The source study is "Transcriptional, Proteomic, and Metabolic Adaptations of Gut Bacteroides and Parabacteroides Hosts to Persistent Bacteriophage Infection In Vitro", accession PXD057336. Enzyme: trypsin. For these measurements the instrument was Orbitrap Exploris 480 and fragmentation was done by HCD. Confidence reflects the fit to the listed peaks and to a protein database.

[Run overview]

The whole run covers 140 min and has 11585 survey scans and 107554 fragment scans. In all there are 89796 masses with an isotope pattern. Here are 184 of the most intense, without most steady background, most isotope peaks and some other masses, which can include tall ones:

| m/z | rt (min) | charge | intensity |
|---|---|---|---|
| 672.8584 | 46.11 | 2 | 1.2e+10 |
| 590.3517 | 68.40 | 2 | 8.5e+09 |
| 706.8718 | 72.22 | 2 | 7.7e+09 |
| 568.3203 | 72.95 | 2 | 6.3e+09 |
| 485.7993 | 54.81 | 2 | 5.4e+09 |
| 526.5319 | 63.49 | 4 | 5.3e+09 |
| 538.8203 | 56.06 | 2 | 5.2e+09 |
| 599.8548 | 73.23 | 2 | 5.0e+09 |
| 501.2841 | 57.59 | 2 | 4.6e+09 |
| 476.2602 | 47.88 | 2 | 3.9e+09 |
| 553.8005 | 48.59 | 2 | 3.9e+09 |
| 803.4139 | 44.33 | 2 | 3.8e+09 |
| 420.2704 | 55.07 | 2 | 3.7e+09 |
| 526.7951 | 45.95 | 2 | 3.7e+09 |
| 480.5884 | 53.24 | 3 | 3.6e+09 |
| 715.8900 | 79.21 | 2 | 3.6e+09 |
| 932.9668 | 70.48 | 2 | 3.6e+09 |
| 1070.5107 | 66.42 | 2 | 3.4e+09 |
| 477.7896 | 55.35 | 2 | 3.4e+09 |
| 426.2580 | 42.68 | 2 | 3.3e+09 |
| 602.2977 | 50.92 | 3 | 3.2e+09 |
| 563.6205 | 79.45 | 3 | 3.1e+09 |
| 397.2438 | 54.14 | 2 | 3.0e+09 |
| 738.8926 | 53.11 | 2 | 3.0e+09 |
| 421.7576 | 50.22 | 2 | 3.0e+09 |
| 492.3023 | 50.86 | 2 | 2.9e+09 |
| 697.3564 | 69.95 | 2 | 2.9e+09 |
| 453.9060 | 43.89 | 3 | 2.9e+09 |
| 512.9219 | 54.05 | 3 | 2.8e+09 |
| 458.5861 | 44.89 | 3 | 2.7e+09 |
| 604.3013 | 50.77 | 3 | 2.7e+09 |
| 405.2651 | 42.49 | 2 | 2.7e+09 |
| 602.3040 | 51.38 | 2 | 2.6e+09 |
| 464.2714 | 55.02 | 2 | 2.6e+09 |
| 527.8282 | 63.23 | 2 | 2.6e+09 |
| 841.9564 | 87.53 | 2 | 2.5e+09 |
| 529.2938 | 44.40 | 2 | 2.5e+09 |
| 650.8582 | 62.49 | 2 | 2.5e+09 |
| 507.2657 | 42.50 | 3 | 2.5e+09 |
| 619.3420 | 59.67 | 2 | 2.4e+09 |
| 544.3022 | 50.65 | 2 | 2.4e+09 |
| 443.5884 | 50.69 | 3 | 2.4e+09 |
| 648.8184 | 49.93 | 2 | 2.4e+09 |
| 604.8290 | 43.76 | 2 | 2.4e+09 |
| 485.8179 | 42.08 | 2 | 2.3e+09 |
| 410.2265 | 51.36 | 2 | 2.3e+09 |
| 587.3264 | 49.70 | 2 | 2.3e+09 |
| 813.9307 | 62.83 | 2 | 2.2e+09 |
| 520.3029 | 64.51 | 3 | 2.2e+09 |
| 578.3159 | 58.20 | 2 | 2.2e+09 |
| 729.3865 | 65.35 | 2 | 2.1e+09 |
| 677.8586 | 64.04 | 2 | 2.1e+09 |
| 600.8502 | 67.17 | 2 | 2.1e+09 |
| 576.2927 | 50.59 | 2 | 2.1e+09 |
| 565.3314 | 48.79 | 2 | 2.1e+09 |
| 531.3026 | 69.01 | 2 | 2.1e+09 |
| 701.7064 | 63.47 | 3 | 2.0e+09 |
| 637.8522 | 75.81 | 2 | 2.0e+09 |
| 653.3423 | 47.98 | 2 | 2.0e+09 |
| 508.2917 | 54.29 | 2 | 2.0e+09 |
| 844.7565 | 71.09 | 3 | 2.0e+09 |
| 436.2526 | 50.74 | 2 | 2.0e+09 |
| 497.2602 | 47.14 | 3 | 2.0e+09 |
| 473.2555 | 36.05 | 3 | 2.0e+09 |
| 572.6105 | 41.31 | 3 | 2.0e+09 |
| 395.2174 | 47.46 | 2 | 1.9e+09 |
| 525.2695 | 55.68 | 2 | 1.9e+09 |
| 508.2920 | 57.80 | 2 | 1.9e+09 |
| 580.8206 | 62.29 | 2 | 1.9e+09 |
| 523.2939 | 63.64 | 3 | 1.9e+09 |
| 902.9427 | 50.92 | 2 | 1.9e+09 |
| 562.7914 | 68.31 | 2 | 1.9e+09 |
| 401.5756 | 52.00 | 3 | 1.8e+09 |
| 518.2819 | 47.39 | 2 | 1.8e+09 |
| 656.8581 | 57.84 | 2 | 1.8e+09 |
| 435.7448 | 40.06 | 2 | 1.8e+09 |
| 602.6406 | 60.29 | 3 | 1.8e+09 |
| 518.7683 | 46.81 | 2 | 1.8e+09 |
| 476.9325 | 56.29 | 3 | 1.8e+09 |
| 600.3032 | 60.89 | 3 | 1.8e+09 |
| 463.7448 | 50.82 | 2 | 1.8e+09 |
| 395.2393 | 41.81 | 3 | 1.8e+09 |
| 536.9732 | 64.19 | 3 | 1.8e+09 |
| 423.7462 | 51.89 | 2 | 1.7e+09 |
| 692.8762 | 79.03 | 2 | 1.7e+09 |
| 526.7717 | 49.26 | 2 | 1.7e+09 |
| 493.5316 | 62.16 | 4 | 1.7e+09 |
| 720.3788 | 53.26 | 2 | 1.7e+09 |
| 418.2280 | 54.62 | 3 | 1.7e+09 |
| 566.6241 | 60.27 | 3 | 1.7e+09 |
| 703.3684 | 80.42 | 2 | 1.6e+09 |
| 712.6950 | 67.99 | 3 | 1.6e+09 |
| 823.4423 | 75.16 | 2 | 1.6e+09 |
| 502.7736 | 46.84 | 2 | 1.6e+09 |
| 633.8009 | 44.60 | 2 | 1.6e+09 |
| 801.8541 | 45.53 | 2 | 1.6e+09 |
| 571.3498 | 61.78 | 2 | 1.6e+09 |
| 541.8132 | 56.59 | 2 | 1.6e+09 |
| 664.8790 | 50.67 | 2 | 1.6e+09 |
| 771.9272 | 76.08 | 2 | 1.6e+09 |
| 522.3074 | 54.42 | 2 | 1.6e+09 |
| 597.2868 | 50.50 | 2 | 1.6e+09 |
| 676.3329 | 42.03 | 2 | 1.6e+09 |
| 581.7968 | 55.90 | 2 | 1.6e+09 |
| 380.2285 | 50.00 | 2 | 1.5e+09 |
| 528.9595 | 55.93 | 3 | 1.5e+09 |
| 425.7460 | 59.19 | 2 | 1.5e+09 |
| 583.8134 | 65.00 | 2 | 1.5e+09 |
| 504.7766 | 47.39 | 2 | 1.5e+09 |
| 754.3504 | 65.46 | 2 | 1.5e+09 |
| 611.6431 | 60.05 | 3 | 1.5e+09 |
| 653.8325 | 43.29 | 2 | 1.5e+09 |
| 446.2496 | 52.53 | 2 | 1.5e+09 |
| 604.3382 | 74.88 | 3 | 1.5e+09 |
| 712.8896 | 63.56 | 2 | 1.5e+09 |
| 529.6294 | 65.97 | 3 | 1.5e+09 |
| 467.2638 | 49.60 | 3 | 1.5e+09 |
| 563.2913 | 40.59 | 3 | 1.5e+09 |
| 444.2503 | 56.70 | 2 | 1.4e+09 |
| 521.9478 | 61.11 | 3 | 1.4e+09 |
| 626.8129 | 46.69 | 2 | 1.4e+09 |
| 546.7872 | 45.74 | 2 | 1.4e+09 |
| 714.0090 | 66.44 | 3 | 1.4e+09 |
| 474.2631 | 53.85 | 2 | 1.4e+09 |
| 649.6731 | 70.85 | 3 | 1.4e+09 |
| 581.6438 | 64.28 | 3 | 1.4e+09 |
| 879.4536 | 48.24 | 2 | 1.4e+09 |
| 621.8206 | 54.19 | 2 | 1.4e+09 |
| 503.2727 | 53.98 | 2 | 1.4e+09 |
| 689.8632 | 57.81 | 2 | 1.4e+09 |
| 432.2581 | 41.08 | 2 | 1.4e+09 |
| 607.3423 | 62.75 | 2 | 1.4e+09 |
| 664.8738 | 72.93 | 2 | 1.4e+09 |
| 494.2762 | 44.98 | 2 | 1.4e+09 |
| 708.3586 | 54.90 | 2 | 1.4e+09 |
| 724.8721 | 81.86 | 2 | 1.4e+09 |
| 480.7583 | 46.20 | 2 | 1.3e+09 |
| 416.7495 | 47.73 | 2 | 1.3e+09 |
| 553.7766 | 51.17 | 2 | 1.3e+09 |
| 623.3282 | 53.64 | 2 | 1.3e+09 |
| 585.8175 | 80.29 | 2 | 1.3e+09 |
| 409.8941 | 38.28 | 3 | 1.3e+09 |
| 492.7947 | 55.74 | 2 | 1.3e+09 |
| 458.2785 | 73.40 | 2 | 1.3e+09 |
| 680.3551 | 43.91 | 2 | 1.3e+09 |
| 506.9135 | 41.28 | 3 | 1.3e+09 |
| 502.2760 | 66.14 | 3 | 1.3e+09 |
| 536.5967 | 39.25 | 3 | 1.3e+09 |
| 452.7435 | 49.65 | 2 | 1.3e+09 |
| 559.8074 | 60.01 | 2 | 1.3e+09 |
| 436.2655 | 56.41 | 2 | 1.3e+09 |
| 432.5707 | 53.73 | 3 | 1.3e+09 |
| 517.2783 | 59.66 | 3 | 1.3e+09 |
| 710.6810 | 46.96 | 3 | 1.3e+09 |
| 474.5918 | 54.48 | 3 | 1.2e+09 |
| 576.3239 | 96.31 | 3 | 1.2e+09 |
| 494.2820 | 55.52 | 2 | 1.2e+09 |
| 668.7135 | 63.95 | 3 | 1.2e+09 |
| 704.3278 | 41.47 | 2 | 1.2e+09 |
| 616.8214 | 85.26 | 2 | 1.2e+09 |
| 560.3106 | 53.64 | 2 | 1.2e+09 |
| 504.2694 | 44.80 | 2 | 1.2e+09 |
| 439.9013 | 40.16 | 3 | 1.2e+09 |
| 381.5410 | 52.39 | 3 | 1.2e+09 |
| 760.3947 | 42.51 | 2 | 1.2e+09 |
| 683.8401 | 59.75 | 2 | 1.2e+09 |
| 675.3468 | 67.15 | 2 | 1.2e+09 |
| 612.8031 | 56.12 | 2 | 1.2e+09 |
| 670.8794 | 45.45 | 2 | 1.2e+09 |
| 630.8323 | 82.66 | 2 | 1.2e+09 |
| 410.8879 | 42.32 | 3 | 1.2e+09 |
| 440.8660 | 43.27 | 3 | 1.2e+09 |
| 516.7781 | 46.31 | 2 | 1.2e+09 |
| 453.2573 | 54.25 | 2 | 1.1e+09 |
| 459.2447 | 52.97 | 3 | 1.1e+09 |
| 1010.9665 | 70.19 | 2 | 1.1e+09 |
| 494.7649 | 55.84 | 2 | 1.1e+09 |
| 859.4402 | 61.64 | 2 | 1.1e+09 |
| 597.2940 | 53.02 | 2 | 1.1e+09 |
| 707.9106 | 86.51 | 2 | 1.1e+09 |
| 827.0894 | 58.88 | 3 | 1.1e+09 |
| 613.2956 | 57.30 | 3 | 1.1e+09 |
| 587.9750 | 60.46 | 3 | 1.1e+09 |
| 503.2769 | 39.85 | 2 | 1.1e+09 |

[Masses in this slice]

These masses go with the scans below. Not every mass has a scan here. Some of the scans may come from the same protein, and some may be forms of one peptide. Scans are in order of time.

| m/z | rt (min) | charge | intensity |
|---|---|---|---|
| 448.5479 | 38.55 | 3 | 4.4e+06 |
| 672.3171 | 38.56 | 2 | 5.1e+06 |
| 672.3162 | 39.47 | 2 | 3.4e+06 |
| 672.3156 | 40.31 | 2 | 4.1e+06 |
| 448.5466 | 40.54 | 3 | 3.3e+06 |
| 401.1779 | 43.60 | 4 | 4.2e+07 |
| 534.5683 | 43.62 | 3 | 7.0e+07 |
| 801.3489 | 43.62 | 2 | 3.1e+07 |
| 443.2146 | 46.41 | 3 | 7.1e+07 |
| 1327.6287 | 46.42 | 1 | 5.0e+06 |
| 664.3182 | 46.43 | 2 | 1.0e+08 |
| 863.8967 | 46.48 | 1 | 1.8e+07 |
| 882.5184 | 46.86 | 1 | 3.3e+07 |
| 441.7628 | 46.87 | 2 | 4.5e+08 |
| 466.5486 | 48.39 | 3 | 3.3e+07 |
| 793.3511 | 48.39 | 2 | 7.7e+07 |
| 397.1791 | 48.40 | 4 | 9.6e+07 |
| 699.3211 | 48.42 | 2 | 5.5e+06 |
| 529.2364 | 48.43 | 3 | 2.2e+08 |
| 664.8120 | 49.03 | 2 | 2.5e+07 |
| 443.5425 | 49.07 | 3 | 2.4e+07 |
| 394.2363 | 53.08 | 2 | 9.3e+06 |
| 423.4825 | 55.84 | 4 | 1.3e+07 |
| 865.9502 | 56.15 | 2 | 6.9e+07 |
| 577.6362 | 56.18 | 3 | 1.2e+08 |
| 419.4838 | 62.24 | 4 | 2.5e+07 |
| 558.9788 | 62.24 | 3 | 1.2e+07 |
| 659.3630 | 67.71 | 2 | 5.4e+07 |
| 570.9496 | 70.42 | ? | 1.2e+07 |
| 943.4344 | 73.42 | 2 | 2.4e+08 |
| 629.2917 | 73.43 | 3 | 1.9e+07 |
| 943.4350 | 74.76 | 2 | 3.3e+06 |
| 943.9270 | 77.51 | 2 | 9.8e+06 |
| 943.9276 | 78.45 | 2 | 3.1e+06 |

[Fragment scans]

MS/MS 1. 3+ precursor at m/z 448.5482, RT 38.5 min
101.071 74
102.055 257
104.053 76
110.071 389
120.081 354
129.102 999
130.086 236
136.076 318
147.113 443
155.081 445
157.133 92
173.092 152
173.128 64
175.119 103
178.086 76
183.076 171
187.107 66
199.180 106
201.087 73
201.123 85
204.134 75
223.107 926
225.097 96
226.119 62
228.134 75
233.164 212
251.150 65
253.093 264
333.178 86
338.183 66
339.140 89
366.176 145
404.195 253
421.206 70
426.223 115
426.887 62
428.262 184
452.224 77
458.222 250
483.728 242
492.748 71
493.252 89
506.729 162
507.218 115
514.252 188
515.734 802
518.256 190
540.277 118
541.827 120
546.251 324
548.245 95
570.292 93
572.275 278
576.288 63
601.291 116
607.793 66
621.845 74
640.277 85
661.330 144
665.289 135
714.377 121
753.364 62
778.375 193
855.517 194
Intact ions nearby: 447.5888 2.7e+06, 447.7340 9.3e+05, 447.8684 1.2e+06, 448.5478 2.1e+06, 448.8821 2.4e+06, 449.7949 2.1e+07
Candidate sequences:
* EAIDHLM[Oxidation]ANGEK - 99%
Fragment assignments: a1 (102.055), immonium M (104.053), immonium H (110.071), y1-H2O (129.102), y1-NH3 (130.086), y1 (147.113), a2 (173.092), b2-H2O (183.076), b2 (201.087), y3 (333.178), int. IDH (366.176), y8-CH4SO^2+ (426.223), y8^2+ (458.222), y9-H2O^2+ (506.729), y9-NH3^2+ (507.218), y9^2+ (515.734), y5 (518.256), y10-CH4SO^2+ (540.277), b5-H2O (548.245), y10^2+ (572.275), y6-CH4SO (601.291), y11^2+ (607.793), b6-H2O (661.330), y6 (665.289), y7-CH4SO (714.377), y7 (778.375)

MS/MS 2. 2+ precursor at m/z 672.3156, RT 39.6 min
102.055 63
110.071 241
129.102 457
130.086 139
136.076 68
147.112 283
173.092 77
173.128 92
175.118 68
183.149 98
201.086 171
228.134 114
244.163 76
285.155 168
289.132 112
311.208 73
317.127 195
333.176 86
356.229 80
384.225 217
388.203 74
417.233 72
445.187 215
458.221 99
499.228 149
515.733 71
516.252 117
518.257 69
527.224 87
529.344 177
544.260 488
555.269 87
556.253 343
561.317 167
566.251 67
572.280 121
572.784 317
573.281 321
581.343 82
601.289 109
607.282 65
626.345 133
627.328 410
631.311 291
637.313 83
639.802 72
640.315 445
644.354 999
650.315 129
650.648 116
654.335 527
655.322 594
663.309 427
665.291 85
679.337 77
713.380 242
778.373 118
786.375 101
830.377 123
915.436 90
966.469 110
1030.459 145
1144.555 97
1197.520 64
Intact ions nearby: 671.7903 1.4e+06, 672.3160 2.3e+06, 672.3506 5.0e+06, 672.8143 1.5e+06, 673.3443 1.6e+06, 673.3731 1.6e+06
Same neutral mass as scan 1, at another charge. Shared peaks include that scan's y1, y3, y5, y6, y7, y8^2+, y9^2+ and y10^2+.
Candidate sequences:
* EAIDHLM[Oxidation]ANGEK - 99%
Fragment assignments: a1 (102.055), immonium H (110.071), y1-H2O (129.102), y1-NH3 (130.086), y1 (147.112), a2 (173.092), b2 (201.086), y3 (333.176), y8^2+ (458.221), y9^2+ (515.733), y5 (518.257), b5 (566.251), y10^2+ (572.280), y6-CH4SO (601.289), prec-CH4SO^2+ (640.315), prec-H2O^2+ (663.309), y6 (665.291), b6 (679.337), y7 (778.373), y8 (915.436), y9 (1030.459), b11 (1197.520)

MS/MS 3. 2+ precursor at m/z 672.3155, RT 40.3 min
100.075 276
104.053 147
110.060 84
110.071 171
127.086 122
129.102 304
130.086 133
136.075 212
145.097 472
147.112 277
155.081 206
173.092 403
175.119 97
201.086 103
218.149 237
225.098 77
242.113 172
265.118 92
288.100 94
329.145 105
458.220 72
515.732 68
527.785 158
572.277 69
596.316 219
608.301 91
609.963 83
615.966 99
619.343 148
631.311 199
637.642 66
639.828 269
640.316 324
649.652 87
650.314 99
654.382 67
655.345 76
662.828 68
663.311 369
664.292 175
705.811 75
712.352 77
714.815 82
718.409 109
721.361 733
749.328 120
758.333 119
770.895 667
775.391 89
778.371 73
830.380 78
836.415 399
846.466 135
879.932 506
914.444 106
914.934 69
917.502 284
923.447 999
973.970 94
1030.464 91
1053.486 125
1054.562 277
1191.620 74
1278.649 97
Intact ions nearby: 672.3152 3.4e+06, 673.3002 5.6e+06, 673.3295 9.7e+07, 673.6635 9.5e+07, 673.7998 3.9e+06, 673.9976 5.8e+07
The same precursor as scan 2. The peaks in common include that scan's b2, y1, y7, y8^2+, y9, y9^2+ and y10^2+.
Candidate sequences:
* EAIDHLM[Oxidation]ANGEK - 90%
Fragment assignments: immonium M (104.053), immonium H (110.071), y1-H2O (129.102), y1-NH3 (130.086), y1 (147.112), a2 (173.092), b2 (201.086), y8^2+ (458.220), y9^2+ (515.732), y10^2+ (572.277), prec-CH4SO^2+ (640.316), prec-H2O^2+ (663.311), y7 (778.371), y9 (1030.464)

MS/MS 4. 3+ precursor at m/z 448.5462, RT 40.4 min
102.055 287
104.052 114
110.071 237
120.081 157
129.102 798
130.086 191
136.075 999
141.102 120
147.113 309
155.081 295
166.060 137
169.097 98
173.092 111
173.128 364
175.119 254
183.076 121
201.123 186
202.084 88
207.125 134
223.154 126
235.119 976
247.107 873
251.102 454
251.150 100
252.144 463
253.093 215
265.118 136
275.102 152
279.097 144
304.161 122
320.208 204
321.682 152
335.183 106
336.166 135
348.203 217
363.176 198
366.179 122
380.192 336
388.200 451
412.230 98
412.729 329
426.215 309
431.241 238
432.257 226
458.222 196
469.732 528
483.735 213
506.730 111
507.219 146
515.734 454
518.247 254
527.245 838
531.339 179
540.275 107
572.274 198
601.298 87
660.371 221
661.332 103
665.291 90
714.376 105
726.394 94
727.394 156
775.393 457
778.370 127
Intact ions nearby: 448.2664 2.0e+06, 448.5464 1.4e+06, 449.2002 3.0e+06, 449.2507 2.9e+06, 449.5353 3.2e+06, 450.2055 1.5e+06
The same neutral mass as scan 2, at another charge. Recurring here: scan 2's y1, y6, y7, y8^2+, y9^2+ and y10^2+.
Candidate sequences:
* EAIDHLM[Oxidation]ANGEK - 99%
Fragment assignments: a1 (102.055), immonium M (104.052), immonium H (110.071), y1-H2O (129.102), y1-NH3 (130.086), y1 (147.113), a2 (173.092), b2-H2O (183.076), y8^2+ (458.222), y9-CH4SO^2+ (483.735), y9-H2O^2+ (506.730), y9-NH3^2+ (507.219), y9^2+ (515.734), y10-CH4SO^2+ (540.275), y10^2+ (572.274), y6-CH4SO (601.298), b6-H2O (661.332), y6 (665.291), y7-CH4SO (714.376), y7 (778.370)

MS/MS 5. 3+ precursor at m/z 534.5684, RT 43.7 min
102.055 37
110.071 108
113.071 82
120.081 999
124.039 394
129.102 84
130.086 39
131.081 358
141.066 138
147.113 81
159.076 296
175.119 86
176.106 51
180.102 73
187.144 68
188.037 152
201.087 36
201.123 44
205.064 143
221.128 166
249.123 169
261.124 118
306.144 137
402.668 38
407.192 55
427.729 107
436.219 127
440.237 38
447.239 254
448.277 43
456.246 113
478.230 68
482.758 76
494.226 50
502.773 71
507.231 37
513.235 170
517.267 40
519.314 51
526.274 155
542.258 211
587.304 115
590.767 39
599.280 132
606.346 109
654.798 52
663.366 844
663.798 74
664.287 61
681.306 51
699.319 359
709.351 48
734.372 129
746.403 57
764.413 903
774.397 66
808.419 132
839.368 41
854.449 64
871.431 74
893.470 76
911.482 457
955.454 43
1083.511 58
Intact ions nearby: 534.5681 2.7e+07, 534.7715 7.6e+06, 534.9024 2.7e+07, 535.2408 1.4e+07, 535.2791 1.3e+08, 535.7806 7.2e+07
Candidate sequences:
* GM[Oxidation]AENPDHFFQHR - 99%
Fragment assignments: immonium E (102.055), immonium H (110.071), immonium F (120.081), b2-CH4SO (141.066), y1 (175.119), b2 (205.064), y6^2+ (436.219), y3 (440.237), prec-CH4SO^3+ (513.235), y8^2+ (542.258), y4 (587.304), y9-NH3^2+ (590.767), y9^2+ (599.280), y10-H2O^2+ (654.798), y10^2+ (663.798), y11^2+ (699.319), y5 (734.372), y6 (871.431), y8 (1083.511)
Likely co-fragmented peptide: SAFTGSASTIK (2+, m/z 535.28): y1 (147.113), b2 (159.076), b3 (306.144), b4 (407.192), y4 (448.277), y5 (519.314), y6 (606.346), y7 (663.366), y8 (764.413), y9 (911.482)

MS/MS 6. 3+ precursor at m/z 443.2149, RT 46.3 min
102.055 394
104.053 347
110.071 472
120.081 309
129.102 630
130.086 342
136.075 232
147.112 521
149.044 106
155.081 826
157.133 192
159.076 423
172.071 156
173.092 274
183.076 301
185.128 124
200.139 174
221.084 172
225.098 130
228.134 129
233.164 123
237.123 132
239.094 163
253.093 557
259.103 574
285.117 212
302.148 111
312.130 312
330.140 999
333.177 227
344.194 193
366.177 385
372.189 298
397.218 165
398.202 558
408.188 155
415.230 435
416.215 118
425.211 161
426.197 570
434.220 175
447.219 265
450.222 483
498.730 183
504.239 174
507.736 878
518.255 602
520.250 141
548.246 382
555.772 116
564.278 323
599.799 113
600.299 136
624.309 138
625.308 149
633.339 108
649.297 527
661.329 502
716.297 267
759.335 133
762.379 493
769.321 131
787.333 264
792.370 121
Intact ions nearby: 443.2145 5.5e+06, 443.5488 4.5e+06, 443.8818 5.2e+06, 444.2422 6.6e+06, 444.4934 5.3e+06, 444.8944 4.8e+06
Relative to scan 3, the neutral mass is about 15.99 Da lighter. The peaks in common include scan 3's y1. Shifted by that mass, divided by the ion's charge: that scan's y7 to 762.379, y8^2+ to 450.222, y9^2+ to 507.736, y10^2+ to 564.278.
Candidate sequences:
* EAIDHLMANGEK - 99%
Fragment assignments: a1 (102.055), immonium M (104.053), immonium H (110.071), y1-H2O (129.102), y1-NH3 (130.086), y1 (147.112), int. AI-CO (157.133), int. NG (172.071), a2 (173.092), b2-H2O (183.076), int. AI (185.128), int. DH-CO (225.098), int. DH (253.093), y3 (333.177), int. IDH (366.177), y4 (447.219), y8^2+ (450.222), y9-H2O^2+ (498.730), y9^2+ (507.736), y5 (518.255), b5-H2O (548.246), y10^2+ (564.278), y11^2+ (599.799), y11^2+ isotope (600.299), y6 (649.297), b6-H2O (661.329), y7 (762.379), b7-H2O (792.370)

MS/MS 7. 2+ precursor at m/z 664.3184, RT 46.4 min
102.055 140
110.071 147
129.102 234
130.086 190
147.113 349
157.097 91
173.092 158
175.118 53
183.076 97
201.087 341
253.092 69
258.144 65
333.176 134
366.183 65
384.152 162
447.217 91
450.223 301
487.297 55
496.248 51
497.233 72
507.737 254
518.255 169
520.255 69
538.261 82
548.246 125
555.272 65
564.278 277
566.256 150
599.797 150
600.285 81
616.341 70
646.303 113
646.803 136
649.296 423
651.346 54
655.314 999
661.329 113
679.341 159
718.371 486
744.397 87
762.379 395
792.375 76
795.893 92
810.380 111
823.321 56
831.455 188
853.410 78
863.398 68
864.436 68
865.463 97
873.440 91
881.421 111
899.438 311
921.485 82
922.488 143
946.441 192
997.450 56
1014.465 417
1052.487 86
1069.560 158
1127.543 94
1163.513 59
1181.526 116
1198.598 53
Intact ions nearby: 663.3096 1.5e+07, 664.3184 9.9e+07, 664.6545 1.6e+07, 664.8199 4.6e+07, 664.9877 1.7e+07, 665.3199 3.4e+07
Same neutral mass as scan 6, at another charge and at about the same time. Recurring here: that scan's y4, y5, y6, y7, y8^2+, y9^2+, y10^2+ and y11^2+.
Candidate sequences:
* EAIDHLMANGEK - 99%
Fragment assignments: a1 (102.055), immonium H (110.071), y1-H2O (129.102), y1-NH3 (130.086), y1 (147.113), a2 (173.092), b2-H2O (183.076), b2 (201.087), int. DH (253.092), y2-H2O (258.144), y3 (333.176), y4 (447.217), y8^2+ (450.223), y9^2+ (507.737), y5 (518.255), a5 (538.261), b5-H2O (548.246), y10-H2O^2+ (555.272), y10^2+ (564.278), b5 (566.256), y11^2+ (599.797), y6 (649.296), a6 (651.346), prec-H2O^2+ (655.314), b6-H2O (661.329), b6 (679.341), y7 (762.379), b7-H2O (792.375), b7 (810.380), b8 (881.421), y8 (899.438), y9 (1014.465), b10 (1052.487), y10 (1127.543), b11-H2O (1163.513), b11 (1181.526)
Likely co-fragmented peptide: VGEDGPTHEPVEQEAQIR (3+, m/z 664.32): b2 (157.097), y1 (175.118), y4 (487.297), y5 (616.341), y6 (744.397), y7 (873.440), y9 (1069.560), y10 (1198.598)

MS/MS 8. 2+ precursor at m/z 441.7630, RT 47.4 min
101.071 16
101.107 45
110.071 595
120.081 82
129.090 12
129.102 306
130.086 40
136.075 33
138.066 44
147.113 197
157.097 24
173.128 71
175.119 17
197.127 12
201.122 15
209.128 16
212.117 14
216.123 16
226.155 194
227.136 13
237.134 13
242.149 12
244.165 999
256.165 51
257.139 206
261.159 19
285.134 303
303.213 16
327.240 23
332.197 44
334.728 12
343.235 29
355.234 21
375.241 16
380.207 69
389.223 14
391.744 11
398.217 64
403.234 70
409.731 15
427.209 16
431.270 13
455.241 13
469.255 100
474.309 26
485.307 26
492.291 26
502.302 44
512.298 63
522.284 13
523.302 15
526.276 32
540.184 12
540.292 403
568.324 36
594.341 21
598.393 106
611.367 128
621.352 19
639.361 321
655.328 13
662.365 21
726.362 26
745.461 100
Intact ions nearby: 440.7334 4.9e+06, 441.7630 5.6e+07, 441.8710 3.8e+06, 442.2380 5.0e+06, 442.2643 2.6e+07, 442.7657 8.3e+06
Candidate sequences:
* HFLAAVPK - 99%
Fragment assignments: immonium K (101.107), immonium H (110.071), immonium F (120.081), y1-H2O (129.102), y1-NH3 (130.086), y1 (147.113), int. VP (197.127), y2-H2O (226.155), y2-NH3 (227.136), int. AAV (242.149), y2 (244.165), int. LAA (256.165), a2 (257.139), int. FL (261.159), b2 (285.134), int. FLA (332.197), y3 (343.235), int. LAAV (355.234), b3-H2O (380.207), b3 (398.217), int. FLAA (403.234), b4 (469.255), y5 (485.307), a5 (512.298), b5-H2O (522.284), b5 (540.292), y6 (598.393), a6 (611.367), b6-H2O (621.352), b6 (639.361), y7 (745.461)

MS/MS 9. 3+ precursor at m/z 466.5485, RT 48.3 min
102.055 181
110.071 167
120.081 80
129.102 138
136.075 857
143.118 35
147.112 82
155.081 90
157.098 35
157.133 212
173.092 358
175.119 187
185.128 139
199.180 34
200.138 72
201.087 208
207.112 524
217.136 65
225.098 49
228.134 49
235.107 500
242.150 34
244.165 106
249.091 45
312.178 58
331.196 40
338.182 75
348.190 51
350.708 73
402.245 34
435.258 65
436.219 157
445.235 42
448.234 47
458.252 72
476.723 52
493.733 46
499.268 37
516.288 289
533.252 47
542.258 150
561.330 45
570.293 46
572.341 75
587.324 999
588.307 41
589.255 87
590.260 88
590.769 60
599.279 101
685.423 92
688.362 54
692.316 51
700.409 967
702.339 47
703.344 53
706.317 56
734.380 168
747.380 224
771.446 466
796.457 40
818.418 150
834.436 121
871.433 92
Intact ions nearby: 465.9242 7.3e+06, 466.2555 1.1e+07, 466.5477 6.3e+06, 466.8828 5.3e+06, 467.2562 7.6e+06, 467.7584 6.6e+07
Relative to scan 5, the neutral mass is about 204.06 Da lighter. Recurring here: that scan's y1, y6, y6^2+, y8^2+ and y9^2+.
Candidate sequences:
* AENPDHFFQHR - 95%
Fragment assignments: immonium E (102.055), immonium H (110.071), immonium F (120.081), a2 (173.092), y1 (175.119), b2 (201.087), y2 (312.178), y6^2+ (436.219), y7^2+ (493.733), y8-H2O^2+ (533.252), y8^2+ (542.258), y9-NH3^2+ (590.769), y9^2+ (599.279), y6 (871.433)

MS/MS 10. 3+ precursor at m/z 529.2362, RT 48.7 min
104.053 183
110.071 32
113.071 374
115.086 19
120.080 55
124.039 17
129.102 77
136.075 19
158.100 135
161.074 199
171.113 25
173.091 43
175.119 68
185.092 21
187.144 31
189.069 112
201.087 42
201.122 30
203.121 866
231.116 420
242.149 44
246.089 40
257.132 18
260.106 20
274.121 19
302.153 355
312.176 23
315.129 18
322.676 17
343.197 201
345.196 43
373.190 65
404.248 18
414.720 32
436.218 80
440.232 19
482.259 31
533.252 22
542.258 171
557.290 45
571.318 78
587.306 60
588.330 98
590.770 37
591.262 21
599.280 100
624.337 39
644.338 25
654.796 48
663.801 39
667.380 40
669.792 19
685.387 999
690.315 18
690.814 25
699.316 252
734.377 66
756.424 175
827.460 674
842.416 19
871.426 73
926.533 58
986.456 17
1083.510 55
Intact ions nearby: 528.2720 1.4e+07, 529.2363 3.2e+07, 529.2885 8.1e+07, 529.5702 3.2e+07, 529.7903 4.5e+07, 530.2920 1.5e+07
Compared with scan 5, the neutral mass is about 16.00 Da lighter. Recurring here: that scan's y5, y6, y6^2+, y8, y8^2+, y9^2+, y10^2+ and y11^2+. Shifted by that mass: scan 5's b2 to 189.069.
Candidate sequences:
* GMAENPDHFFQHR - 99%
Fragment assignments: immonium M (104.053), immonium H (110.071), immonium F (120.080), a2 (161.074), y1 (175.119), b2 (189.069), b3 (260.106), y2 (312.176), int. AEN (315.129), y6^2+ (436.218), y3 (440.232), y8-H2O^2+ (533.252), y8^2+ (542.258), y4 (587.306), y9-NH3^2+ (590.770), y9^2+ (599.280), y10-H2O^2+ (654.796), y10^2+ (663.801), y11-H2O^2+ (690.315), y11-H2O^2+ isotope (690.814), y11^2+ (699.316), y5 (734.377), y6 (871.426), y7 (986.456), y8 (1083.510)
Likely co-fragmented peptide: MVAAPPSSIGK (2+, m/z 529.29): b2 (231.116), b3 (302.153), b4 (373.190), y4 (404.248), y6 (588.330), y7 (685.387), y8 (756.424), y9 (827.460), y10 (926.533)

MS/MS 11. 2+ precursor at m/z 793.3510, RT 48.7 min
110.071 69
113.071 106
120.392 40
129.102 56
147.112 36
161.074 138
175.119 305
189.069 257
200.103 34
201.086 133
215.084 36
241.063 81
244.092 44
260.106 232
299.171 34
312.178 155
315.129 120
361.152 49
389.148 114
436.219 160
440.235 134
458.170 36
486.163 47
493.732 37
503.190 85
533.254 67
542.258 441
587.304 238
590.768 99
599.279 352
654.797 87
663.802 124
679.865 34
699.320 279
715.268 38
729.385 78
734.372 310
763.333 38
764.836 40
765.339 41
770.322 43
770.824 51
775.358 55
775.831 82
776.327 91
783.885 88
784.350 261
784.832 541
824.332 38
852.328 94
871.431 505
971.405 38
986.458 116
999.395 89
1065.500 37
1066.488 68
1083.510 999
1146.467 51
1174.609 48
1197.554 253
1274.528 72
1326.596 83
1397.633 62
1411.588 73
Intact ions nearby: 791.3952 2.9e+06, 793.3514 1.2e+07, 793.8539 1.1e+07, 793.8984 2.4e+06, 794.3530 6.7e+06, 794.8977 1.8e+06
The same neutral mass as scan 10, at another charge and at about the same time. The peaks in common include scan 10's y6, y6^2+, y7, y8, y8^2+, y9^2+, y10^2+ and y11^2+.
Candidate sequences:
* GMAENPDHFFQHR - 99%
Fragment assignments: immonium H (110.071), a2 (161.074), y1 (175.119), b2 (189.069), int. AE (201.086), int. EN (244.092), b3 (260.106), y2 (312.178), int. AEN (315.129), a4 (361.152), b4 (389.148), y6^2+ (436.219), y3 (440.235), b5-NH3 (486.163), y7^2+ (493.732), b5 (503.190), y8-H2O^2+ (533.254), y8^2+ (542.258), y4 (587.304), y9-NH3^2+ (590.768), y9^2+ (599.279), y10-H2O^2+ (654.797), y10^2+ (663.802), y11^2+ (699.320), b7 (715.268), y5 (734.372), y12^2+ (764.836), y12^2+ isotope (765.339), prec-H2O^2+ (784.350), prec-NH3^2+ (784.832), a8 (824.332), b8 (852.328), y6 (871.431), a9 (971.405), y7 (986.458), b9 (999.395), y8-H2O (1065.500), y8-NH3 (1066.488), y8 (1083.510), b10 (1146.467), y9 (1197.554), b11 (1274.528), y10 (1326.596), y11 (1397.633), b12 (1411.588)

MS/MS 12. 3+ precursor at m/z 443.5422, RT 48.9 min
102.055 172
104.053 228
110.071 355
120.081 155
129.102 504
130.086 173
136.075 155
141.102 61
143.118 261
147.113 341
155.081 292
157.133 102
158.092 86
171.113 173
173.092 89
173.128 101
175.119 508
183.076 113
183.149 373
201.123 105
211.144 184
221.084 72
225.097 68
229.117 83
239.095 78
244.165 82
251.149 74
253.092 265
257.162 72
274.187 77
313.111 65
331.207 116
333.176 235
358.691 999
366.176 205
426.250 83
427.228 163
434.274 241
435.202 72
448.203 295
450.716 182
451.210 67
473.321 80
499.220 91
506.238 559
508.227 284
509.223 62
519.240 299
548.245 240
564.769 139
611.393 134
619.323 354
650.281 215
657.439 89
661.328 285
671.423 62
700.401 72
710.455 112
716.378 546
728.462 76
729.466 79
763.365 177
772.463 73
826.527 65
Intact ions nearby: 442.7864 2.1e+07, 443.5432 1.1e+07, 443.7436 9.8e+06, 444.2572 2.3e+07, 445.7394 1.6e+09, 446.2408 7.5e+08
Against scan 6, the neutral mass is about 0.98 Da heavier. The peaks in common include scan 6's y1 and y3. Shifted by that mass, divided by the ion's charge: scan 6's y4 to 448.203, y5 to 519.240, y6 to 650.281, y7 to 763.365, y8^2+ to 450.716.
Candidate sequences:
* EAIDHLMAN[Deamidated]GEK - 99%
Fragment assignments: a1 (102.055), immonium M (104.053), immonium H (110.071), y1-H2O (129.102), y1-NH3 (130.086), y1 (147.113), a2 (173.092), b2-H2O (183.076), y3 (333.176), int. IDH (366.176), y4 (448.203), y8^2+ (450.716), y9-H2O^2+ (499.220), y9^2+ (508.227), y5 (519.240), b5-H2O (548.245), y10^2+ (564.769), y6 (650.281), b6-H2O (661.328), y7 (763.365)

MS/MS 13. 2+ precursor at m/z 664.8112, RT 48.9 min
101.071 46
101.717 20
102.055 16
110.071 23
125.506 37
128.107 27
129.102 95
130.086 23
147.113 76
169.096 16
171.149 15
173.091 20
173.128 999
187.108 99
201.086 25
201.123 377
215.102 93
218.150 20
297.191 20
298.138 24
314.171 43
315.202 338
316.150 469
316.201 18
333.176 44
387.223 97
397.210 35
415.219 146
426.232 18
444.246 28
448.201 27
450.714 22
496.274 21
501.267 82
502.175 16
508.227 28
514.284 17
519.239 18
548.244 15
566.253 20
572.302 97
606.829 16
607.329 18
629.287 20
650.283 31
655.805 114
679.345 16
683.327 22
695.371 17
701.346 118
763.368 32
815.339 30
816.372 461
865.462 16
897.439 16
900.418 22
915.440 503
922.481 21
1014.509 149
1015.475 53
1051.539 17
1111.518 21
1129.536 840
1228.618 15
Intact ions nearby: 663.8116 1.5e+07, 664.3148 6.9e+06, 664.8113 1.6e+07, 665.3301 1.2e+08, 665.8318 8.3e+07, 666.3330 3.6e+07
Same neutral mass as scan 12, at another charge and at about the same time. The peaks in common include scan 12's y1, y3, y4, y5, y6, y7, y8^2+ and y9^2+.
Candidate sequences:
* EAIDHLMAN[Deamidated]GEK - 98%
Fragment assignments: a1 (102.055), immonium H (110.071), y1-H2O (129.102), y1-NH3 (130.086), y1 (147.113), a2 (173.091), b2 (201.086), b3 (314.171), y3-NH3 (316.150), y3 (333.176), y4 (448.201), y8^2+ (450.714), y9^2+ (508.227), y5 (519.239), b5-H2O (548.244), b5 (566.253), y6 (650.283), prec-H2O^2+ (655.805), b6 (679.345), y7 (763.368), y8 (900.418), y10-NH3 (1111.518)

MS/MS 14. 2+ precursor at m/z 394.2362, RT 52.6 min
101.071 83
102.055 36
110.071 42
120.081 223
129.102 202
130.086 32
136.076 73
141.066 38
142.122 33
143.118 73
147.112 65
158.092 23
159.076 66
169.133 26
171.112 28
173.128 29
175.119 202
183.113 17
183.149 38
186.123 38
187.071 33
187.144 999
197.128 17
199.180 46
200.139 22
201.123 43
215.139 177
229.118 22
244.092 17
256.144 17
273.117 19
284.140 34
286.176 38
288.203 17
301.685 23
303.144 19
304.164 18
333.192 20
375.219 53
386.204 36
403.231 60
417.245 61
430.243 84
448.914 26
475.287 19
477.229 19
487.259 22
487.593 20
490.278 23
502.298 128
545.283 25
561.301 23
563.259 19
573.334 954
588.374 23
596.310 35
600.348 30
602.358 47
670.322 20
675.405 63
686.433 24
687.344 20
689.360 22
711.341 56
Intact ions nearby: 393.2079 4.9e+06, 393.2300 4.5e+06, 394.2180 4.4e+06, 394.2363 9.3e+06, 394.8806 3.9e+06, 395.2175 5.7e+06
Candidate sequences:
* TIAVLDR - 95%
Fragment assignments: int. AV-CO (143.118), y1-NH3 (158.092), int. AV (171.112), y1 (175.119), a2 (187.144), b2-H2O (197.128), int. LD-CO (201.123), b2 (215.139), int. LD (229.118), y2-NH3 (273.117), b3 (286.176), y3-NH3 (386.204), y3 (403.231), y4 (502.298), y5 (573.334)

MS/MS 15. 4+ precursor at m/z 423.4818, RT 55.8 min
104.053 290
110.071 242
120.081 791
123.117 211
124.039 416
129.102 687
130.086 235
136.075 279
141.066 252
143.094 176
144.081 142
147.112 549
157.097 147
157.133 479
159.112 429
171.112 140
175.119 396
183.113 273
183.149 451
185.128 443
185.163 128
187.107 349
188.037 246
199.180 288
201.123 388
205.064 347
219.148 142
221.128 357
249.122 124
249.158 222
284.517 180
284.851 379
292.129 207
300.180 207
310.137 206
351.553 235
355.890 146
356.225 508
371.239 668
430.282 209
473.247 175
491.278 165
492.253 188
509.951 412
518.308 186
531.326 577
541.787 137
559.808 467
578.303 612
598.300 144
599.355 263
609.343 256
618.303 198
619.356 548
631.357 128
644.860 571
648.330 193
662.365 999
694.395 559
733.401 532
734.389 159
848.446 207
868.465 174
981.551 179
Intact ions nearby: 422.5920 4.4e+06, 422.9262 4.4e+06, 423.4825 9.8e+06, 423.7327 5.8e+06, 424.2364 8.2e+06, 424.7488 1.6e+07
Candidate sequences:
* VGM[Oxidation]VAVHLYRPFSAK - 99%
Fragment assignments: immonium M (104.053), immonium H (110.071), immonium F (120.081), a2 (129.102), y1-NH3 (130.086), immonium Y (136.075), y1 (147.112), b2 (157.097), y2-NH3 (201.123), y8^2+ (491.278), y9^2+ (559.808), y10^2+ (609.343), y11^2+ (644.860), y12^2+ (694.395), y7 (868.465), y8 (981.551)

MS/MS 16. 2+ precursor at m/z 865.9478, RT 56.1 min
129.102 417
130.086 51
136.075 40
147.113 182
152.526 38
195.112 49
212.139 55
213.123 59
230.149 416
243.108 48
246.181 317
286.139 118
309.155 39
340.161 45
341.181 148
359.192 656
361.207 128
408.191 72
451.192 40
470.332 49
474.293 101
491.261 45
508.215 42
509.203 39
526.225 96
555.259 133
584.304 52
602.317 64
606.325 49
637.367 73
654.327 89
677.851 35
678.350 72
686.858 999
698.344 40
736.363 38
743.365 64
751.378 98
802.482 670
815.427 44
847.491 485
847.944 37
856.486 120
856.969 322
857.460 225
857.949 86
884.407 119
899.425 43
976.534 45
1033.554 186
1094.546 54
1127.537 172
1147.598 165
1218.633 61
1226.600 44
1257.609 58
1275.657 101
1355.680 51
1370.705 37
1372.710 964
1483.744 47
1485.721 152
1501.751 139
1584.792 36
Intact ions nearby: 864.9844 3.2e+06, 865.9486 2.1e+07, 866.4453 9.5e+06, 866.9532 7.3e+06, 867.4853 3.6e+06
Candidate sequences:
* TKEPGANGEPLYLDVK - 99%
Fragment assignments: y1-H2O (129.102), y1-NH3 (130.086), immonium Y (136.075), y1 (147.113), b2-H2O (212.139), b2-NH3 (213.123), b2 (230.149), int. GAN (243.108), y2 (246.181), int. PGAN (340.161), b3-H2O (341.181), b3 (359.192), y3 (361.207), y4 (474.293), int. PGANGE (526.225), b6 (584.304), int. PLYLD (602.317), y13-H2O^2+ (677.851), y13-NH3^2+ (678.350), y13^2+ (686.858), b7 (698.344), b14^2+ (743.365), y14^2+ (751.378), y15^2+ (815.427), y7 (847.491), b9 (884.407), y8 (976.534), y9 (1033.554), b11 (1094.546), y10 (1147.598), y11 (1218.633), b12 (1257.609), y12 (1275.657), y13-NH3 (1355.680), b13 (1370.705), y13 (1372.710), y14-H2O (1483.744), b14 (1485.721), y14 (1501.751), b15 (1584.792)

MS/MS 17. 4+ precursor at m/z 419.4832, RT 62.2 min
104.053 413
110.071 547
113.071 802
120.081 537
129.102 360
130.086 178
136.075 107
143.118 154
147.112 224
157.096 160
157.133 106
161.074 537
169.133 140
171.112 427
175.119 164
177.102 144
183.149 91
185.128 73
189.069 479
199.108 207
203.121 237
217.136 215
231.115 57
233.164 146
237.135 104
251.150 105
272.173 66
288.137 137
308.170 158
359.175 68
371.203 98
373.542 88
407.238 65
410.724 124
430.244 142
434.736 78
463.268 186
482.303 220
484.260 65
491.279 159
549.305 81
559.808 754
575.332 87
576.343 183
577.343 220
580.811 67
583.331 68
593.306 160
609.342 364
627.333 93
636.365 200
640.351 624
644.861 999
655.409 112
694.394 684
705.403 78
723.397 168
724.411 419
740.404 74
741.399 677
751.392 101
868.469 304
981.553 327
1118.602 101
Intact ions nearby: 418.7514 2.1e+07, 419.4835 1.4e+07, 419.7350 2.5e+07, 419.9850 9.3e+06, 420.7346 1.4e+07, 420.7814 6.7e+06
Compared with scan 15, this peptide measures about 15.99 Da lighter. Shared peaks include that scan's y1, y7, y8, y8^2+, y9^2+, y10^2+, y11^2+ and y12^2+.
Candidate sequences:
* VGMVAVHLYRPFSAK - 99%
Fragment assignments: immonium M (104.053), immonium H (110.071), immonium F (120.081), a2 (129.102), y1-NH3 (130.086), immonium Y (136.075), int. VA-CO (143.118), y1 (147.112), b2 (157.096), int. GM-CO (161.074), int. VA (171.112), int. GM (189.069), int. MV-CO (203.121), int. MV (231.115), int. VH (237.135), int. HL (251.150), b3 (288.137), int. AVH (308.170), int. GMVA (359.175), y9^3+ (373.542), int. VAVH (407.238), y11^3+ (430.244), y7^2+ (434.736), y12^3+ (463.268), y8^2+ (491.279), y5 (549.305), y9^2+ (559.808), y10^2+ (609.342), y11^2+ (644.861), y12^2+ (694.394), y6 (705.403), y7 (868.469), y8 (981.553), y9 (1118.602)

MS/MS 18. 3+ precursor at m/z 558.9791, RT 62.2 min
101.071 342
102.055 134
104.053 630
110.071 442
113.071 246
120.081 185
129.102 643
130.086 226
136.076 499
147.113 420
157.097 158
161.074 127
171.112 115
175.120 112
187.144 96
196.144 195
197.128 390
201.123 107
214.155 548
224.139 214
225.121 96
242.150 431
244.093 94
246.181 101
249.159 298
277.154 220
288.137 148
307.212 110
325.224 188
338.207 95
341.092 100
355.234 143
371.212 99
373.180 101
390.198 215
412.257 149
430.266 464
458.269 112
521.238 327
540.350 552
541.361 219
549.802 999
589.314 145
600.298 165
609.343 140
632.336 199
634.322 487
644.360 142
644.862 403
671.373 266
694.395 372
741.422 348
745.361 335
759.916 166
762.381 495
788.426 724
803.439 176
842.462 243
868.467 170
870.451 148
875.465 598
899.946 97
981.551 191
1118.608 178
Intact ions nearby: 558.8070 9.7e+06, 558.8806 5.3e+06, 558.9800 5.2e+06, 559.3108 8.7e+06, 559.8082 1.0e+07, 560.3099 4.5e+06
The same neutral mass as scan 17, in a different charge state and at about the same time. Shared peaks include that scan's b3, y1, y7, y8, y9, y10^2+, y11^2+ and y12^2+.
Candidate sequences:
* VGMVAVHLYRPFSAK - 99%
Fragment assignments: immonium M (104.053), immonium H (110.071), immonium F (120.081), a2 (129.102), y1-NH3 (130.086), immonium Y (136.076), y1 (147.113), b2 (157.097), y2-NH3 (201.123), b3 (288.137), y10^2+ (609.343), y11^2+ (644.862), y12^2+ (694.395), y13^2+ (759.916), y14^2+ (788.426), y7 (868.467), y8 (981.551), y9 (1118.608)
Likely co-fragmented peptide: QLIQLMNEK (2+, m/z 558.81): b2 (242.150), b3 (355.234), y3 (390.198), y4 (521.238), y5 (634.322), y6 (762.381), y7 (875.465)

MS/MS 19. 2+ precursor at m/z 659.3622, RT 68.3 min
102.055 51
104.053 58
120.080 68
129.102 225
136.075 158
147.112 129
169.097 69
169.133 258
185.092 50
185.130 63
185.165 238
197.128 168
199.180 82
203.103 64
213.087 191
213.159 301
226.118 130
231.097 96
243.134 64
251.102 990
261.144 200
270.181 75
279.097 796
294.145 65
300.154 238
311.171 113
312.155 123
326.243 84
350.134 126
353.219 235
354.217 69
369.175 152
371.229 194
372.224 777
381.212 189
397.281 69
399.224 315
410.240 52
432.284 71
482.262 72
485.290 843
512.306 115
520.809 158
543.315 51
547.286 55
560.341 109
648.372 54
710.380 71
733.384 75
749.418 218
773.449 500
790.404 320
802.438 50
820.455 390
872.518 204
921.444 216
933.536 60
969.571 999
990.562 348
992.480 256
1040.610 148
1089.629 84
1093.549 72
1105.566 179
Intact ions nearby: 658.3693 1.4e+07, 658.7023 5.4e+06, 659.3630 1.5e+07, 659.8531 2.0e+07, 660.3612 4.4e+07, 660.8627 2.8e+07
Candidate sequences:
* VIIAMGSVTEAAR - 90%
Fragment assignments: immonium E (102.055), immonium M (104.053), a2 (185.165), b2 (213.159), b3 (326.243), b4 (397.281), y5 (547.286), y7 (733.384), y8 (790.404), y9 (921.444), y10 (992.480), y11 (1105.566)

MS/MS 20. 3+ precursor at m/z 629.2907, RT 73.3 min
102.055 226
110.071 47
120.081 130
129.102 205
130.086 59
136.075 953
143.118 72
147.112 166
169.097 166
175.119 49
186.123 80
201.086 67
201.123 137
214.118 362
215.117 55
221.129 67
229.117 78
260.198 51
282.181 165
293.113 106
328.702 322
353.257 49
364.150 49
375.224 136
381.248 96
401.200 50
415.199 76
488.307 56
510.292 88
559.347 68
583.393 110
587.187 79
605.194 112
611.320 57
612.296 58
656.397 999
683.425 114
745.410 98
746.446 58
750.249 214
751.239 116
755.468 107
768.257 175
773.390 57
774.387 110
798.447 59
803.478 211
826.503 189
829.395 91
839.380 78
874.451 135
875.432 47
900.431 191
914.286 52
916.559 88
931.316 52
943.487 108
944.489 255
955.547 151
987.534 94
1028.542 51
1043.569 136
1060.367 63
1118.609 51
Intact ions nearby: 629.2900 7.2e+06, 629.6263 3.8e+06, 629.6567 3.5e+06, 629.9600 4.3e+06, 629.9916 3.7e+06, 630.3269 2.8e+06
Candidate sequences:
* ESC[Carbamidomethyl]NNYYEAVPAIVEK - 99%
Fragment assignments: a1 (102.055), y1-H2O (129.102), y1-NH3 (130.086), immonium Y (136.075), y1 (147.112), int. PA (169.097), int. EA (201.086), int. VE-CO (201.123), int. VE (229.117), int. PAI (282.181), int. YE (293.113), y6^2+ (328.702), int. YEA (364.150), y3 (375.224), int. VPAI (381.248), y4 (488.307), int. PAIVE (510.292), y5 (559.347), b5-H2O (587.187), b5 (605.194), y6 (656.397), b6-H2O (750.249), b6-NH3 (751.239), y7 (755.468), b6 (768.257), y8 (826.503), b7 (931.316), y9 (955.547), b8 (1060.367), y10 (1118.609)
Likely co-fragmented peptide: SWDRVNAALENEEIIK (3+, m/z 629.66): y2 (260.198), y6 (745.410), b7 (829.395), y7 (874.451), b8 (900.431), y8 (987.534)

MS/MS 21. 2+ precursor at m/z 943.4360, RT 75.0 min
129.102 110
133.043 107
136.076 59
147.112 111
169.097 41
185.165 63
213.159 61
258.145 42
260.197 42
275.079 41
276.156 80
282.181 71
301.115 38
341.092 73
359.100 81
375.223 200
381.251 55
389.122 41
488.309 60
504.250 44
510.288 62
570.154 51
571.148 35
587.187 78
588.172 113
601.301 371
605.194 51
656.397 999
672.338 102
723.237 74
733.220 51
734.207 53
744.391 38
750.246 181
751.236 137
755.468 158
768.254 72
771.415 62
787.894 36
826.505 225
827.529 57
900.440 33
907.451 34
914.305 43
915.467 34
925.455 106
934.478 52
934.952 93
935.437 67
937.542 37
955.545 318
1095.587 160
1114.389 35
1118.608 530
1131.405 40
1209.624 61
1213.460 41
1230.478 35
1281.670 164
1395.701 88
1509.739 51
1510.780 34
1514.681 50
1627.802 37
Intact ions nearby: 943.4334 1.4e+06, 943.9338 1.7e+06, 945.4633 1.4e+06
The same neutral mass as scan 20, in a different charge state, but 2 min later. Recurring here: that scan's y1, y3, y4, y6, y7, y8, y9 and y10.
Candidate sequences:
* ESC[Carbamidomethyl]NNYYEAVPAIVEK - 99%
Fragment assignments: y1-H2O (129.102), immonium C(cam) (133.043), immonium Y (136.076), y1 (147.112), int. PA (169.097), int. IV-CO (185.165), int. IV (213.159), y2-H2O (258.145), int. C[Carbamidomethyl]N (275.079), y2 (276.156), int. PAI (282.181), b3-H2O (359.100), y3 (375.223), int. VPAI (381.251), int. C[Carbamidomethyl]NN (389.122), y4 (488.309), int. PAIVE (510.288), b5-H2O (587.187), b5-NH3 (588.172), b5 (605.194), y6 (656.397), b6-H2O (750.246), b6-NH3 (751.236), y7 (755.468), b6 (768.254), y8 (826.505), b7-NH3 (914.305), y9-H2O (937.542), y9 (955.545), b9-NH3 (1114.389), y10 (1118.608), b9 (1131.405), b10-NH3 (1213.460), b10 (1230.478), y11 (1281.670), y12 (1395.701), y13 (1509.739)

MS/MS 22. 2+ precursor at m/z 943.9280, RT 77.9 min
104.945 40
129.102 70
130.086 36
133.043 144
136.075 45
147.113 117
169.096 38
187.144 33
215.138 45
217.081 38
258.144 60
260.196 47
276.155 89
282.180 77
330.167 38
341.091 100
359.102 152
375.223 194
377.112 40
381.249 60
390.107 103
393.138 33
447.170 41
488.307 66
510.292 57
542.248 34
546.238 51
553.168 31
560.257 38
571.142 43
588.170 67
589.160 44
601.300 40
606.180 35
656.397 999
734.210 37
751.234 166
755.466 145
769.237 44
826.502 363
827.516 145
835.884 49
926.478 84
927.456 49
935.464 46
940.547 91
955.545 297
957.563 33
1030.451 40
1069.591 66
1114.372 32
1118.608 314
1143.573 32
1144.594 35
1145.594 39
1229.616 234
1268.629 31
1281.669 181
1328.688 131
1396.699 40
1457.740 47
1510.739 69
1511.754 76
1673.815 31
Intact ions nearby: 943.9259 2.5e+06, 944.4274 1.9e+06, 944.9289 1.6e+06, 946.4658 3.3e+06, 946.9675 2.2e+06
Compared with scan 21, this peptide measures about 0.98 Da heavier. Recurring here: that scan's y3, y4, y6, y7, y8, y9, y10 and y11. Moved by the same mass: scan 21's b5 to 606.180, b6 to 769.237, y12 to 1396.699, y13 to 1510.739.
Candidate sequences:
* ESC[Carbamidomethyl]NN[Deamidated]YYEAVPAIVEK - 95%
Fragment assignments: y1-H2O (129.102), y1-NH3 (130.086), immonium C(cam) (133.043), immonium Y (136.075), y1 (147.113), int. PA (169.096), b2 (217.081), y2-H2O (258.144), y2 (276.155), int. PAI (282.180), b3-H2O (359.102), y3 (375.223), b3 (377.112), int. VPAI (381.249), int. C[Carbamidomethyl]NN[Deamidated] (390.107), int. NN[Deamidated]Y (393.138), y4 (488.307), int. PAIVE (510.292), int. C[Carbamidomethyl]NN[Deamidated]Y (553.168), b5-H2O (588.170), b5-NH3 (589.160), b5 (606.180), y6 (656.397), b6-H2O (751.234), y7 (755.466), b6 (769.237), y8 (826.502), y14^2+ (835.884), y9 (955.545), b9-H2O (1114.372), y10 (1118.608), y11 (1281.669), y12 (1396.699), y13 (1510.739), y13 isotope (1511.754)

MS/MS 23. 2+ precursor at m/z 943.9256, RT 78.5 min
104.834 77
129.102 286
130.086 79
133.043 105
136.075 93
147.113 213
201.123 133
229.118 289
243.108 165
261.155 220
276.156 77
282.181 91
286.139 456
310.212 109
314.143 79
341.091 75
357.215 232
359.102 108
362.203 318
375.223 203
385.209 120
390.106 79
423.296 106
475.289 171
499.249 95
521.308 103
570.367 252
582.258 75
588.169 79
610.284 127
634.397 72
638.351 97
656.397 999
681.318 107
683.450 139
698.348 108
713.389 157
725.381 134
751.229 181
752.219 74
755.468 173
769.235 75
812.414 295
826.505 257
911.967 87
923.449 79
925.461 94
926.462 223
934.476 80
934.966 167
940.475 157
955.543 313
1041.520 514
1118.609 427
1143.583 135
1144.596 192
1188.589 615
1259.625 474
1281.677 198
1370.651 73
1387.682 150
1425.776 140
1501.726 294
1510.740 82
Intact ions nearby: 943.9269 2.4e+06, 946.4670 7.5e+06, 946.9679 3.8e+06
The same precursor as scan 22. A modification may sit on another residue here, which would move the fragments between the two sites. Shared peaks include that scan's y3, y6, y7, y8, y9, y10, y11 and y13.
Candidate sequences:
* ESC[Carbamidomethyl]N[Deamidated]NYYEAVPAIVEK - 85%
* ESC[Carbamidomethyl]NN[Deamidated]YYEAVPAIVEK - 15%
The doubt is over which residue is modified.
Fragment assignments under the best match: y1-H2O (129.102), y1-NH3 (130.086), immonium C(cam) (133.043), immonium Y (136.075), y1 (147.113), y2 (276.156), int. PAI (282.181), y3-H2O (357.215), b3-H2O (359.102), y3 (375.223), int. C[Carbamidomethyl]N[Deamidated]N (390.106), b5-H2O (588.169), y6 (656.397), b6-H2O (751.229), b6-NH3 (752.219), y7 (755.468), y8 (826.505), y9 (955.543), y10 (1118.609), y11 (1281.677), y13 (1510.740)

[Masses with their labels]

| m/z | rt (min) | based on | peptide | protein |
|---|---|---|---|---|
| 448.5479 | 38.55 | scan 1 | EAIDHLM[Oxidation]ANGEK | nifJ |
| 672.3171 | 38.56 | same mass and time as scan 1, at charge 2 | EAIDHLM[Oxidation]ANGEK | nifJ |
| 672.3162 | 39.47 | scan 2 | EAIDHLM[Oxidation]ANGEK | nifJ |
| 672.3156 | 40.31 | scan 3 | EAIDHLM[Oxidation]ANGEK | nifJ |
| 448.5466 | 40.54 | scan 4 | EAIDHLM[Oxidation]ANGEK | nifJ |
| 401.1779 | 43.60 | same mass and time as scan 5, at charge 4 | GM[Oxidation]AENPDHFFQHR | nifJ |
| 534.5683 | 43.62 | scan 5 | GM[Oxidation]AENPDHFFQHR | nifJ |
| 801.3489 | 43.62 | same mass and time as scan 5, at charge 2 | GM[Oxidation]AENPDHFFQHR | nifJ |
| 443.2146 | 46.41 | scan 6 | EAIDHLMANGEK | nifJ |
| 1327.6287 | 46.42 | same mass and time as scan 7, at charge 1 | EAIDHLMANGEK | nifJ |
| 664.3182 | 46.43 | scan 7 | EAIDHLMANGEK | nifJ |
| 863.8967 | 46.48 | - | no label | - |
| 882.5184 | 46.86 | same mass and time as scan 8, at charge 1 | HFLAAVPK | nifJ |
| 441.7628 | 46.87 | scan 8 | HFLAAVPK | nifJ |
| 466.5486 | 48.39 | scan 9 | AENPDHFFQHR | nifJ |
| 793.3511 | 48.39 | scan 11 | GMAENPDHFFQHR | nifJ |
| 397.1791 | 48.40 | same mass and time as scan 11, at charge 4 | GMAENPDHFFQHR | nifJ |
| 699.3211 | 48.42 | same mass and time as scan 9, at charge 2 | AENPDHFFQHR | nifJ |
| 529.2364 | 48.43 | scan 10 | GMAENPDHFFQHR | nifJ |
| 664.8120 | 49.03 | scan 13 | EAIDHLMAN[Deamidated]GEK | nifJ |
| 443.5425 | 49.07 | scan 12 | EAIDHLMAN[Deamidated]GEK | nifJ |
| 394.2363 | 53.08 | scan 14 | TIAVLDR | nifJ |
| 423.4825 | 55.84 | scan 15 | VGM[Oxidation]VAVHLYRPFSAK | nifJ |
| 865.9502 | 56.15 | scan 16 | TKEPGANGEPLYLDVK | nifJ |
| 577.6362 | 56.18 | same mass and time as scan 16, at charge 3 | TKEPGANGEPLYLDVK | nifJ |
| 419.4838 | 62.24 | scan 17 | VGMVAVHLYRPFSAK | nifJ |
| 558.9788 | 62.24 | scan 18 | VGMVAVHLYRPFSAK | nifJ |
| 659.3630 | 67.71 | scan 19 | VIIAMGSVTEAAR | nifJ |
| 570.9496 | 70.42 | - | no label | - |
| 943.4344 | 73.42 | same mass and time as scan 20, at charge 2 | ESC[Carbamidomethyl]NNYYEAVPAIVEK | nifJ |
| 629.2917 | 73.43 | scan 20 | ESC[Carbamidomethyl]NNYYEAVPAIVEK | nifJ |
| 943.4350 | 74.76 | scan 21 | ESC[Carbamidomethyl]NNYYEAVPAIVEK | nifJ |
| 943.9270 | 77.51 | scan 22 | ESC[Carbamidomethyl]NN[Deamidated]YYEAVPAIVEK | nifJ |
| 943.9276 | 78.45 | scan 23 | ESC[Carbamidomethyl]N[Deamidated]NYYEAVPAIVEK (site uncertain) | nifJ |

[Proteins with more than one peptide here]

- Scans 1, 2, 3, 4, 5, 6, 7, 8, 9, 10, 11, 12, 13, 14, 15, 16, 17, 18, 19, 20, 21, 22 and 23: 9 peptides of Pyruvate:ferredoxin (Flavodoxin) oxidoreductase (nifJ, A0AAQ0LLQ6, Bacteroides intestinalis). These scans cover residues 219-247, 274-321 and 325-347 of its 1185 residues.